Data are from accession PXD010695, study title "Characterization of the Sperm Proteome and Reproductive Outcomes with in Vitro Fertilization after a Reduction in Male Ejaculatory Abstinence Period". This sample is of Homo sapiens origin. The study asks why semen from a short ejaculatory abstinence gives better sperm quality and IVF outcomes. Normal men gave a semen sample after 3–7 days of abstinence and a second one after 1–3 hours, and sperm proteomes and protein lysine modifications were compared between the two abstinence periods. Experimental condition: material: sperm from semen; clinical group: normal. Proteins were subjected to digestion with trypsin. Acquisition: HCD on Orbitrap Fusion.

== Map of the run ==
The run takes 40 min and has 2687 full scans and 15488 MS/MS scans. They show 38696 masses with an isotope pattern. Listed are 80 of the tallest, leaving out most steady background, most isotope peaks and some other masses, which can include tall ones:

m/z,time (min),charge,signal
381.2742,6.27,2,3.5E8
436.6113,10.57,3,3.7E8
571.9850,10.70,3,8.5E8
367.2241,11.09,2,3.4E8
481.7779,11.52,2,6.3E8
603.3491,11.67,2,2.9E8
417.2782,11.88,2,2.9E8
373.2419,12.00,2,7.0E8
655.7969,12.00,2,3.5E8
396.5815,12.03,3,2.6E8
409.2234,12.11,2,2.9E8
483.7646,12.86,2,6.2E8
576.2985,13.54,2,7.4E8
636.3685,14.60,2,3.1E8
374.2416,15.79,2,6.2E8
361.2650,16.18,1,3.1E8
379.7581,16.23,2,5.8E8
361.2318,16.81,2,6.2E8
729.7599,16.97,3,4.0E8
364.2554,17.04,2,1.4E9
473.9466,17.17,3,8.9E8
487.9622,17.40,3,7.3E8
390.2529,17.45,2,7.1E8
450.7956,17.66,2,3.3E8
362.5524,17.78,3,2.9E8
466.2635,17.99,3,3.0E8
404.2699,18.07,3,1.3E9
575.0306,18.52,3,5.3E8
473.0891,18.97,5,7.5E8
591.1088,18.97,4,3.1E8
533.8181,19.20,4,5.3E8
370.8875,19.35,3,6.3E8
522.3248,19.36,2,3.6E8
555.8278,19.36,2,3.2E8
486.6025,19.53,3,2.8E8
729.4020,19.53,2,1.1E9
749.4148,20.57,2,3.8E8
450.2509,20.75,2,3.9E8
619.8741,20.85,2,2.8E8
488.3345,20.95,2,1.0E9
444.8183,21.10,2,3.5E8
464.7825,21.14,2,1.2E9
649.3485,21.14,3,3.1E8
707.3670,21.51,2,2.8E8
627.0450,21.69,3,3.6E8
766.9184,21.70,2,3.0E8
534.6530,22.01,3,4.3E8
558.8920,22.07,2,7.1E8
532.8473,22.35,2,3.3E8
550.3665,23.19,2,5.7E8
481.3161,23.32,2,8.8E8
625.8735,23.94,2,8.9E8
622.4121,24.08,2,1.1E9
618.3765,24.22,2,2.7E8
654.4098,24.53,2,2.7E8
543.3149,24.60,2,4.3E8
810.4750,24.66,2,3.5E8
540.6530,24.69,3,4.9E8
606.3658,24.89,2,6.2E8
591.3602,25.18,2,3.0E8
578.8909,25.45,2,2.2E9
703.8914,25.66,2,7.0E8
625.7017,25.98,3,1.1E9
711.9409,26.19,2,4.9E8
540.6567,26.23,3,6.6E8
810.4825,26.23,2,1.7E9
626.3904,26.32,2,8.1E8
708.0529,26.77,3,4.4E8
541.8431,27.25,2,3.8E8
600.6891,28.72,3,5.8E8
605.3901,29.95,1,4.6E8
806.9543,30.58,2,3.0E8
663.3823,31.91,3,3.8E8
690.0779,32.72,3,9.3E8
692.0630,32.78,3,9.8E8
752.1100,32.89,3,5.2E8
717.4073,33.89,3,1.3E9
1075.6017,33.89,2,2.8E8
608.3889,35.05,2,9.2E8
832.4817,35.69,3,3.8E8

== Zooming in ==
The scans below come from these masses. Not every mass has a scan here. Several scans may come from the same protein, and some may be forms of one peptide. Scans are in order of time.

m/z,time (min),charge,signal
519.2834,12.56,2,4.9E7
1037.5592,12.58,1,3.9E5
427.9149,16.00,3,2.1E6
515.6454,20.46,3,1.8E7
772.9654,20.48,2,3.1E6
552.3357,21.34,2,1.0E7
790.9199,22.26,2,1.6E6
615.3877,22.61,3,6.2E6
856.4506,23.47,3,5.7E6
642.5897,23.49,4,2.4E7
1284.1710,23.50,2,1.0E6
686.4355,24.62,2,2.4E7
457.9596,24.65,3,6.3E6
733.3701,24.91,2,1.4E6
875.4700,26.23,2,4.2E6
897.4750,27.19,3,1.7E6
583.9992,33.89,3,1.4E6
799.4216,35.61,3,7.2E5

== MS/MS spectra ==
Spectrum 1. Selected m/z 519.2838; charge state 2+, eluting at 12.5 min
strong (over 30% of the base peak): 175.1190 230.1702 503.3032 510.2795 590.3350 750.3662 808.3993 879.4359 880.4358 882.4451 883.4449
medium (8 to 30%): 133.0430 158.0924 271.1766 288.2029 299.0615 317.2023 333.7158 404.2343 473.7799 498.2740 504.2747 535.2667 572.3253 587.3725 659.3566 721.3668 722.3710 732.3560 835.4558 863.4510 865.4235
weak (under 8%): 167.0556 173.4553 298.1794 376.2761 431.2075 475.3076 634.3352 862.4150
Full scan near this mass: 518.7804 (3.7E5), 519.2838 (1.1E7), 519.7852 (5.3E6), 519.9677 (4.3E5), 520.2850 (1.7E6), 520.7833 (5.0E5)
Putative peptide: (tmt)-SSVSC(cam)IR (almost certain, 99%)
Protein: Cilia- and flagella-associated protein 52 (CFAP52, Q8N1V2)
Fragment assignments: y1 175.1190, y2 288.2029, y4 535.2667, y5 634.3352, y6 721.3668, b1 317.2023, b2 404.2343, b3 503.3032, b4 590.3350, b5 750.3662, b6 863.4510, y1-NH3 158.0924, y2-NH3 271.1766, y3-NH3 431.2075, b4-H2O 572.3253, b5-H2O 732.3560, a3 475.3076, a5 722.3710, a6 835.4558, parent-H2O^2+ 510.2795, immonium C(cam) 133.0430, intact tag 230.1702

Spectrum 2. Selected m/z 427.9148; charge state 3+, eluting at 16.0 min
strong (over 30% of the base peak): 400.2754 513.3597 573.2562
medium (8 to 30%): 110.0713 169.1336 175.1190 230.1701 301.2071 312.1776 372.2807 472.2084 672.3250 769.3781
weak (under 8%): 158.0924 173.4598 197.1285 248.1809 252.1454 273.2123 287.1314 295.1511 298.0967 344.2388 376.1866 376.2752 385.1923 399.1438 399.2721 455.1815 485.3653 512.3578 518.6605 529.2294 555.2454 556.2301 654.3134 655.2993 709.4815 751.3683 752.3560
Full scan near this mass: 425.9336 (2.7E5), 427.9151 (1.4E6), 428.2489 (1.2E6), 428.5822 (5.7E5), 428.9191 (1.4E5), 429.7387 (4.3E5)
Putative peptide: (tmt)-AVLPVTC(cam)HR (almost certain, 99%)
Protein: Dedicator of cytokinesis protein 7 (DOCK7, Q96N67)
Fragment assignments: y1 175.1190, y2 312.1776, y3 472.2084, y4 573.2562, y4^2+ 287.1314, y5 672.3250, y6 769.3781, y6^2+ 385.1923, b1 301.2071, b2 400.2754, b3 513.3597, b5 709.4815, y1-NH3 158.0924, y2-NH3 295.1511, y3-NH3 455.1815, y4-H2O 555.2454, y4-NH3 556.2301, y5-H2O 654.3134, y5-NH3 655.2993, y6-H2O 751.3683, y6-NH3 752.3560, y6-H2O^2+ 376.1866, a1 273.2123, a2 372.2807, a3 485.3653, internal PV-CO 169.1336, internal PV 197.1285, internal C(cam)H 298.0967, internal TC(cam)H 399.1438, immonium H 110.0713, intact tag 230.1701

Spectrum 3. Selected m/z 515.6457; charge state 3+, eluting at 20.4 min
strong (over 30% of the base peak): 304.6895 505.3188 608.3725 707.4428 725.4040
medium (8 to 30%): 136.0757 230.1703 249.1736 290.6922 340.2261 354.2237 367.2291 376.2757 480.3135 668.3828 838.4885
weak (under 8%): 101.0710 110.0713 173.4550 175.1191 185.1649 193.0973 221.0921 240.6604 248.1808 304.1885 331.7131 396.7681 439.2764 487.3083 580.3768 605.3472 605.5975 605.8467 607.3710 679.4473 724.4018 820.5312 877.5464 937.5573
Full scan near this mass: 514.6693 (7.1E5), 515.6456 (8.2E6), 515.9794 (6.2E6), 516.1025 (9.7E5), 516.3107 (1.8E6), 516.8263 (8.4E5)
Putative peptide: (tmt)-HLQVIGYEK(tmt) (almost certain, 99%)
Protein: Serine protease 58 (PRSS58, Q8IYP2)
Fragment assignments: y1 376.2757, y2 505.3188, y3 668.3828, y4 725.4040, y5 838.4885, y6 937.5573, b1 367.2291, b2 480.3135, b2^2+ 240.6604, b3 608.3725, b3^2+ 304.6895, b4 707.4428, b4^2+ 354.2237, b5 820.5312, b6 877.5464, b6^2+ 439.2764, y2-H2O 487.3083, a3 580.3768, a4 679.4473, internal GY-CO 193.0973, internal GY 221.0921, immonium Q 101.0710, immonium H 110.0713, immonium Y 136.0757, intact tag 230.1703

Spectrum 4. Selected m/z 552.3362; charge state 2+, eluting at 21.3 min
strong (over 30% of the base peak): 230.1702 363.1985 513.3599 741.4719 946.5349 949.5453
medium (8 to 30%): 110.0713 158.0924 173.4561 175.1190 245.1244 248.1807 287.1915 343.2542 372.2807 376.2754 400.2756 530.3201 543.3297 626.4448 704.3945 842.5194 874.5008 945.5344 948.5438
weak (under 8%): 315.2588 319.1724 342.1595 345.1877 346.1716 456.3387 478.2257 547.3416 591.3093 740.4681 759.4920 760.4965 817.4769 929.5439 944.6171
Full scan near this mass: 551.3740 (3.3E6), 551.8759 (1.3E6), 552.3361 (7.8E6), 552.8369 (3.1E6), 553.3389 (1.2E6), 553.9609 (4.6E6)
Putative peptide: (tmt)-GLLLDTSR (about even, 50%); alternatively (tmt)-GILIDTSR (about even, 50%)
Protein: Beta-hexosaminidase subunit alpha (HEXA, P06865) (or a close relative)
Fragment assignments (best match): y1 175.1190, y3 363.1985, y4 478.2257, y5 591.3093, y6 704.3945, y7 817.4769, b1 287.1915, b2 400.2756, b3 513.3599, b4 626.4448, b5 741.4719, b6 842.5194, b7 929.5439, y1-NH3 158.0924, y2-NH3 245.1244, y3-H2O 345.1877, y3-NH3 346.1716, a2 372.2807, parent-H2O^2+ 543.3297, intact tag 230.1702

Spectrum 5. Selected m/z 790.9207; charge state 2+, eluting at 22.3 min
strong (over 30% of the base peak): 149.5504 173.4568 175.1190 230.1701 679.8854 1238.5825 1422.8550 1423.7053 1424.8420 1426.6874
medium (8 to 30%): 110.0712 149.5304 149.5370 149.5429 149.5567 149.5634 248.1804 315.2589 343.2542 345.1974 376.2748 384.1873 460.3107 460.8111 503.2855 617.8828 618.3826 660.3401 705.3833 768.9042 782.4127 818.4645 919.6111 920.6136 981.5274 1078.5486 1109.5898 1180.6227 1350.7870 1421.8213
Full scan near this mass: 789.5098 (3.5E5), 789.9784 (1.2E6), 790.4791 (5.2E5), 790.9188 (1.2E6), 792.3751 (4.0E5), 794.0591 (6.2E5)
Putative peptide: (tmt)-LC(cam)TTLYQAPER (almost certain, 99%)
Protein: Cilia- and flagella-associated protein 46 (CFAP46, Q8IYW2)
Fragment assignments: y1 175.1190, y9 1078.5486, y10 1238.5825, b1 343.2542, b2 503.2855, b4 705.3833, b5 818.4645, b6 981.5274, b7 1109.5898, b8 1180.6227, y3-NH3 384.1873, a1 315.2589, parent-NH3^2+ 782.4127, intact tag 230.1701

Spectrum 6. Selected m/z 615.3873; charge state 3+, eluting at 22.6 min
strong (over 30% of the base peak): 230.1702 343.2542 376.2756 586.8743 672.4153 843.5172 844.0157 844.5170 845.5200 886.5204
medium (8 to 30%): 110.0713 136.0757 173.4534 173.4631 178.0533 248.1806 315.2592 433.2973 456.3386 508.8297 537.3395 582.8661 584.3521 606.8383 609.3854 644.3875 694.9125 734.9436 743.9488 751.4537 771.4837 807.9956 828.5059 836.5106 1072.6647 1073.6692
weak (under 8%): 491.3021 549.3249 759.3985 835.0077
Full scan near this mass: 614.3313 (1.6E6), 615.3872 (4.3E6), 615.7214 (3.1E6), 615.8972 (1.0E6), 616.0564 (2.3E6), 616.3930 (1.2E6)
Putative peptide: (tmt)-LLTDVGPAK(tmt)DK(tmt) (almost certain, 99%)
Protein: Cilia- and flagella-associated protein 52 (CFAP52, Q8N1V2)
Fragment assignments: y1 376.2756, y2 491.3021, y5^2+ 508.8297, y6 1073.6692, y6^2+ 537.3395, y7^2+ 586.8743, y8^2+ 644.3875, y9^2+ 694.9125, y10^2+ 751.4537, b1 343.2542, b2 456.3386, b4 672.4153, b5 771.4837, b6 828.5059, b10^2+ 734.9436, a1 315.2592, parent-H2O^3+ 609.3854, intact tag 230.1702

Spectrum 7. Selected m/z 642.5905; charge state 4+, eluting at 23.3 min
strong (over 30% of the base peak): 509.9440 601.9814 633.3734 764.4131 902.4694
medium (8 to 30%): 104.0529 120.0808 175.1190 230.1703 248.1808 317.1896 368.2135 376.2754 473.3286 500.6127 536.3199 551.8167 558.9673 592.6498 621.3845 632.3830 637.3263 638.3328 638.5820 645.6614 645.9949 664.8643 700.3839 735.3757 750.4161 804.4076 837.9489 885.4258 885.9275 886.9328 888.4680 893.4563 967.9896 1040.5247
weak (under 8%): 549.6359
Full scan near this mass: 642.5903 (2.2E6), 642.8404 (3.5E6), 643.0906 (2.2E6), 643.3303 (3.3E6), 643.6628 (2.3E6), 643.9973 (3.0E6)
Putative peptide: (tmt)-EK(tmt)DRDPEAQFEMPYVVR (almost certain, 99%)
Protein: Protein arginine N-methyltransferase 5 (PRMT5, O14744)
Fragment assignments: y1 175.1190, y4 536.3199, y5 633.3734, y5^2+ 317.1896, y6 764.4131, y7 893.4563, y8 1040.5247, b5^2+ 551.8167, b5^3+ 368.2135, b7^2+ 664.8643, b8^2+ 700.3839, b9^3+ 509.9440, b10^2+ 837.9489, b10^3+ 558.9673, b11^2+ 902.4694, b11^3+ 601.9814, b12^2+ 967.9896, b12^3+ 645.6614, parent-NH3^4+ 638.3328, immonium M 104.0529, immonium F 120.0808, intact tag 230.1703, parent-NH3^4+ isotope 638.5820, b12^3+ isotope 645.9949

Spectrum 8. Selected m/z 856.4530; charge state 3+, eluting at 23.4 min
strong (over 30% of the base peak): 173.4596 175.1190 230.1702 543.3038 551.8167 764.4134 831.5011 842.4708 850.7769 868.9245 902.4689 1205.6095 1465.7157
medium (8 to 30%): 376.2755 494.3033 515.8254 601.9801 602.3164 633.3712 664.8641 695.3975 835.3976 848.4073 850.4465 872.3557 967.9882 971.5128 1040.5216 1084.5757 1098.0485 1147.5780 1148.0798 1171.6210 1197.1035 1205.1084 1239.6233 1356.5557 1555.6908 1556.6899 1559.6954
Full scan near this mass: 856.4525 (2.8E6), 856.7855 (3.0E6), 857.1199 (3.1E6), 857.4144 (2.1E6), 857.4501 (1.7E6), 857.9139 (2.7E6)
The same neutral mass as scan 7, in a different charge state and at about the same time. Recurring here: scan 7's b5^2+, b7^2+, b11^2+, b12^2+, y1, y5, y6 and y8.
Putative peptide: (tmt)-EK(tmt)DRDPEAQFEMPYVVR (almost certain, 99%)
Protein: Protein arginine N-methyltransferase 5 (PRMT5, O14744)
Fragment assignments: y1 175.1190, y5 633.3712, y6 764.4134, y8 1040.5216, y10 1239.6233, y12 1465.7157, y14^2+ 868.9245, b3 831.5011, b4^2+ 494.3033, b5^2+ 551.8167, b7^2+ 664.8641, b11^2+ 902.4689, b12^2+ 967.9882, b14^2+ 1098.0485, b15^2+ 1147.5780, b5-NH3^2+ 543.3038, parent-H2O^3+ 850.4465, parent-NH3^3+ 850.7769, intact tag 230.1702, b15^2+ isotope 1148.0798

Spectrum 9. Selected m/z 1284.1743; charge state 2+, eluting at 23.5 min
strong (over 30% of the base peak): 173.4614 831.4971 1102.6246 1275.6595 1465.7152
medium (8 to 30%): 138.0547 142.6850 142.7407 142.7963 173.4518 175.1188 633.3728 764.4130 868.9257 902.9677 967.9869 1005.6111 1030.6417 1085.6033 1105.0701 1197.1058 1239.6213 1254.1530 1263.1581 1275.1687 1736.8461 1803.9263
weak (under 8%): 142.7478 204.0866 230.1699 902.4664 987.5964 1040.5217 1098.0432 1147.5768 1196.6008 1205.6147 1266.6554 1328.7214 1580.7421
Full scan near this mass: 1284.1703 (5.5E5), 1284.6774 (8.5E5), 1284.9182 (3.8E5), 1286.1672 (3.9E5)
Same neutral mass as scan 7, in a different charge state and at about the same time. Shared peaks include that scan's b11^2+, b12^2+, y1, y5, y6 and y8.
Putative peptide: (tmt)-EK(tmt)DRDPEAQFEMPYVVR (almost certain, 99%)
Protein: Protein arginine N-methyltransferase 5 (PRMT5, O14744)
Fragment assignments: y1 175.1188, y5 633.3728, y6 764.4130, y8 1040.5217, y10 1239.6213, y12 1465.7152, y13 1580.7421, y14 1736.8461, y14^2+ 868.9257, y16^2+ 1105.0701, b3 831.4971, b4 987.5964, b5 1102.6246, b7 1328.7214, b11 1803.9263, b11^2+ 902.4664, b12^2+ 967.9869, b14^2+ 1098.0432, b15^2+ 1147.5768, b16^2+ 1197.1058, b5-NH3 1085.6033, parent-H2O^2+ 1275.1687, parent-NH3^2+ 1275.6595, intact tag 230.1699, b11^2+ isotope 902.9677

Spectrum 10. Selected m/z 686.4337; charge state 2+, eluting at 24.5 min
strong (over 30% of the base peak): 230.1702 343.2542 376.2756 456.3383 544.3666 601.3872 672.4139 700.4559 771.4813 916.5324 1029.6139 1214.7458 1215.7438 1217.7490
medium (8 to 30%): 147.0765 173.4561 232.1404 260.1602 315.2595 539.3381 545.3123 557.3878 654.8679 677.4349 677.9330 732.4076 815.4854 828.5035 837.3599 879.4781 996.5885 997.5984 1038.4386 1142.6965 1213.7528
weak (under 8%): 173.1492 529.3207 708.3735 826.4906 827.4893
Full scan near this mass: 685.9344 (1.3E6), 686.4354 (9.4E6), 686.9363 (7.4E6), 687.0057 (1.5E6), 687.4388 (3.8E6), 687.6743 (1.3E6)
Compared with scan 6, the neutral mass is about 472.29 Da lighter. The peaks in common include that scan's b1, b2, b4, b5, b6 and y1. Moved by the same mass: that scan's y6 to 601.3872 (y4 here).
Putative peptide: (tmt)-LLTDVGPAK(tmt) (almost certain, 99%)
Protein: Cilia- and flagella-associated protein 52 (CFAP52, Q8N1V2)
Fragment assignments: y1 376.2756, y3 544.3666, y4 601.3872, y5 700.4559, y6 815.4854, y7 916.5324, y8 1029.6139, b1 343.2542, b2 456.3383, b3 557.3878, b4 672.4139, b5 771.4813, b6 828.5035, b8 996.5885, a1 315.2595, parent-H2O^2+ 677.4349, intact tag 230.1702, parent-H2O^2+ isotope 677.9330, b8 isotope 997.5984

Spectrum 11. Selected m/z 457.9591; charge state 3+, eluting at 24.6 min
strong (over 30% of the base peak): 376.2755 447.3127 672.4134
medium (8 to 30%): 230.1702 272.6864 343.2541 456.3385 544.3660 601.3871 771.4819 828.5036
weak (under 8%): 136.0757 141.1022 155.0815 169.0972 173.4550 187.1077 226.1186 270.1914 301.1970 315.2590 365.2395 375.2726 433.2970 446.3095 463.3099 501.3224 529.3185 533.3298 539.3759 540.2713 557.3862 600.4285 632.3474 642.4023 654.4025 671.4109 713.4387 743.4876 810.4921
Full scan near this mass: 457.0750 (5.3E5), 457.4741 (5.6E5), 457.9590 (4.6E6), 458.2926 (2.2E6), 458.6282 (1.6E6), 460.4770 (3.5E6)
The same neutral mass as scan 10, at another charge and at about the same time. Recurring here: scan 10's b2, b3, b4, b5, b6, y1, y3 and y4.
Putative peptide: (tmt)-LLTDVGPAK(tmt) (almost certain, 99%)
Protein: Cilia- and flagella-associated protein 52 (CFAP52, Q8N1V2)
Fragment assignments: y1 376.2755, y2 447.3127, y3 544.3660, y3^2+ 272.6864, y4 601.3871, y4^2+ 301.1970, b1 343.2541, b2 456.3385, b3 557.3862, b4 672.4134, b5 771.4819, b6 828.5036, b3-H2O 539.3759, b4-H2O 654.4025, b6-H2O 810.4921, a1 315.2590, a5 743.4876, internal PA-CO 141.1022, internal GP 155.0815, internal PA 169.0972, internal GPA 226.1186, intact tag 230.1702

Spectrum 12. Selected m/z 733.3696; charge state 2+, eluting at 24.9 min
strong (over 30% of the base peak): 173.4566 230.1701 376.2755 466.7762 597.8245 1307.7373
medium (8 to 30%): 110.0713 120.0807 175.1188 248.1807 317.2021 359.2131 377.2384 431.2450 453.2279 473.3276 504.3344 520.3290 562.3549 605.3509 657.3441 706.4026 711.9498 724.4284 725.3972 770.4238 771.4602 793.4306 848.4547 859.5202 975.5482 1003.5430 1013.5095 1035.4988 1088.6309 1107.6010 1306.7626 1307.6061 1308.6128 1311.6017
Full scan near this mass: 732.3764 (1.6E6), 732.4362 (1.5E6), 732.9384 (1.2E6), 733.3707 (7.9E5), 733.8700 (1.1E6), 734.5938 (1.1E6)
Putative peptide: (tmt)-SNPEIQDFMR (almost certain, 99%)
Protein: Beta-hexosaminidase subunit alpha (HEXA, P06865)
Fragment assignments: y1 175.1188, y3 453.2279, y8 1035.4988, b1 317.2021, b2 431.2450, b4 657.3441, b5 770.4238, b7 1013.5095, immonium F 120.0807, intact tag 230.1701

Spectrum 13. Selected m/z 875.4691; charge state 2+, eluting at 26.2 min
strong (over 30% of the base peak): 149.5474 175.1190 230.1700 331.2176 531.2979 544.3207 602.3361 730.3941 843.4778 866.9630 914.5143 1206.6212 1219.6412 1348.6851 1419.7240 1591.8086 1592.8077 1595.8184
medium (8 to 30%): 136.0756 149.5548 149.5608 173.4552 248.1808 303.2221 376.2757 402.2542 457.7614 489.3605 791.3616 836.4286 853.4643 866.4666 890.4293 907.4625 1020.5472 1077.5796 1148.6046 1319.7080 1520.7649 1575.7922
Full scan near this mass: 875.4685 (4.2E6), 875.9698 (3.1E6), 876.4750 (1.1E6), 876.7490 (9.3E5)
Putative peptide: (tmt)-TAEAQLAYELQGAR (almost certain, 99%)
Protein: Flotillin-2 (FLOT2, Q14254)
Fragment assignments: y1 175.1190, y5 544.3207, y7 836.4286, y8 907.4625, y9 1020.5472, y10 1148.6046, y11 1219.6412, y12 1348.6851, y13 1419.7240, b1 331.2176, b2 402.2542, b3 531.2979, b4 602.3361, b5 730.3941, b6 843.4778, b7 914.5143, b8 1077.5796, b9 1206.6212, b10 1319.7080, y8-NH3 890.4293, a1 303.2221, parent-H2O^2+ 866.4666, parent-NH3^2+ 866.9630, immonium Y 136.0756, intact tag 230.1700

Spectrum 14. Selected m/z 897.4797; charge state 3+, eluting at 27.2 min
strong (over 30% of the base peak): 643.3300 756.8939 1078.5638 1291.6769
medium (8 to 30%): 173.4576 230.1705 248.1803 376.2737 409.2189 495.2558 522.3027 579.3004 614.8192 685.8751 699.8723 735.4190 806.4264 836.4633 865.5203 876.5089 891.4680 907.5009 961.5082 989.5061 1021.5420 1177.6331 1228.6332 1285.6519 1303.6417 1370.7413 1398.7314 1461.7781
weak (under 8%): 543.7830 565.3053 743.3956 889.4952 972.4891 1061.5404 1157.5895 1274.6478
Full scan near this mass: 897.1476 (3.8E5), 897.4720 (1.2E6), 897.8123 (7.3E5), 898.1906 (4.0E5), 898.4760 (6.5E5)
Putative peptide: (tmt)-RDAIC(cam)GSPAAGLNVGNATNVIFSR selected as M+1 (almost certain, 99%)
Protein: Cilia- and flagella-associated protein 52 (CFAP52, Q8N1V2)
Fragment assignments: y3 409.2189, y4 522.3027, y6 735.4190, y7 836.4633, y8 907.5009, y9 1021.5420, y10 1078.5638, y11 1177.6331, y12 1291.6769, y14 1461.7781, b7 989.5061, b7^2+ 495.2558, b8^2+ 543.7830, b9 1157.5895, b9^2+ 579.3004, b10 1228.6332, b10^2+ 614.8192, b11 1285.6519, b11^2+ 643.3300, b12 1398.7314, b12^2+ 699.8723, b13^2+ 756.8939, b14^2+ 806.4264, y8-H2O 889.4952, y10-NH3 1061.5404, y12-NH3 1274.6478, a7 961.5082, a12 1370.7413, parent-NH3^3+ 891.4680, intact tag 230.1705

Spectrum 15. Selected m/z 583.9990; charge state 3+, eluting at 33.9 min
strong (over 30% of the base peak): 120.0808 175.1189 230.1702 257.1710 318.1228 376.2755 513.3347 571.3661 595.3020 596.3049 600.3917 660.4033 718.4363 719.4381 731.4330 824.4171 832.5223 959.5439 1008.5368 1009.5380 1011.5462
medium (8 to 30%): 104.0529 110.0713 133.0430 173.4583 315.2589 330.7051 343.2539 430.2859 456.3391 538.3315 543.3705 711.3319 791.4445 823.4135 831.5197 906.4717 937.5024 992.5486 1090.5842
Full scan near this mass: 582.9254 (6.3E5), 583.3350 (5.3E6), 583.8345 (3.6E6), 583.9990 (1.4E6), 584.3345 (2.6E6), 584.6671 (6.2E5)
Putative peptide: (tmt)-SIIGMIDMFHK(tmt) (almost certain, 98%)
Protein: Protein S100-A7A (S100A7A, Q86SG5) (or a close relative)
Fragment assignments: y1 376.2755, y2 513.3347, y2^2+ 257.1710, y3 660.4033, y3^2+ 330.7051, y4 791.4445, y5 906.4717, b2 430.2859, b3 543.3705, b4 600.3917, b5 731.4330, b7 959.5439, b8 1090.5842, y8-H2O^2+ 595.3020, immonium M 104.0529, immonium H 110.0713, immonium F 120.0808, intact tag 230.1702
Further peaks fit a co-eluting peptide: (tmt)-LLDFLC(cam)R, 2+, precursor 583.33. Ions: y1 175.1189, b2 456.3391, b3 571.3661, b4 718.4363, y6 823.4135, b5 831.5197

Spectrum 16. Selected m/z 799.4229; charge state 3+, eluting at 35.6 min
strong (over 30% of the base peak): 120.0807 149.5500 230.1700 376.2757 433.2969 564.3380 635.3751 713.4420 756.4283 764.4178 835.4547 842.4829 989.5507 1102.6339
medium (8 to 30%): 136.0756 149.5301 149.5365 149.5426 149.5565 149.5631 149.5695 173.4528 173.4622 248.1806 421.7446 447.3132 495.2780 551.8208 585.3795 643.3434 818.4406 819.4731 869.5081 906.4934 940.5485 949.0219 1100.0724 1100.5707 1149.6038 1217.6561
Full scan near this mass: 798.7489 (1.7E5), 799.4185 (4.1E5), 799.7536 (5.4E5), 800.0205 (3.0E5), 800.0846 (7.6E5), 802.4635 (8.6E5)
Putative peptide: (tmt)-ELLQEFIDSDAAAEAMGK(tmt) (almost certain, 99%)
Protein: Mammaglobin-B (SCGB2A1, O75556)
Fragment assignments: y1 376.2757, y2 433.2969, y3 564.3380, y4 635.3751, y5 764.4178, y6 835.4547, y7 906.4934, b3 585.3795, b4 713.4420, b5 842.4829, b6 989.5507, b7 1102.6339, b8 1217.6561, immonium F 120.0807, intact tag 230.1700

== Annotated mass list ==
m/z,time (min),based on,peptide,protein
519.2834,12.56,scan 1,(tmt)-SSVSC(cam)IR,CFAP52
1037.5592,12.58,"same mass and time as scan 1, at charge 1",(tmt)-SSVSC(cam)IR,CFAP52
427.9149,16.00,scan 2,(tmt)-AVLPVTC(cam)HR,DOCK7
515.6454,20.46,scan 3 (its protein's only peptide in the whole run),(tmt)-HLQVIGYEK(tmt),PRSS58 (rests on one peptide)
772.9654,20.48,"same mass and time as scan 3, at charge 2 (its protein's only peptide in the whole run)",(tmt)-HLQVIGYEK(tmt),PRSS58 (rests on one peptide)
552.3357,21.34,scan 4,(tmt)-GLLLDTSR (I or L uncertain),HEXA (or a close relative)
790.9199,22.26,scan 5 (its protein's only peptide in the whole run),(tmt)-LC(cam)TTLYQAPER,CFAP46 (rests on one peptide)
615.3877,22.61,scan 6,(tmt)-LLTDVGPAK(tmt)DK(tmt),CFAP52
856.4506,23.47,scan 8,(tmt)-EK(tmt)DRDPEAQFEMPYVVR,PRMT5
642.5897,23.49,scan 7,(tmt)-EK(tmt)DRDPEAQFEMPYVVR,PRMT5
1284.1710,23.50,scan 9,(tmt)-EK(tmt)DRDPEAQFEMPYVVR,PRMT5
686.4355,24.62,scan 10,(tmt)-LLTDVGPAK(tmt),CFAP52
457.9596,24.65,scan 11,(tmt)-LLTDVGPAK(tmt),CFAP52
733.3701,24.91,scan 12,(tmt)-SNPEIQDFMR,HEXA
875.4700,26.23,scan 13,(tmt)-TAEAQLAYELQGAR,FLOT2
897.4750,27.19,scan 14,(tmt)-RDAIC(cam)GSPAAGLNVGNATNVIFSR selected as M+1,CFAP52
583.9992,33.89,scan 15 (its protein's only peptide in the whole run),(tmt)-SIIGMIDMFHK(tmt),S100A7A (or a close relative) (rests on one peptide)
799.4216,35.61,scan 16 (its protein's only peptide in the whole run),(tmt)-ELLQEFIDSDAAAEAMGK(tmt),SCGB2A1 (rests on one peptide)

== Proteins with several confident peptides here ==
- Scans 1, 6, 10, 11 and 14: 4 peptides of Cilia- and flagella-associated protein 52 (CFAP52, Q8N1V2). These scans cover residues 145-168, 238-248 and 462-468 of its 620 residues.
- Scans 4 and 12: 2 peptides of Beta-hexosaminidase subunit alpha (HEXA, P06865). These scans cover residues 171-178 and 331-340 of its 529 residues. 1 of the peptides could also come from a close relative.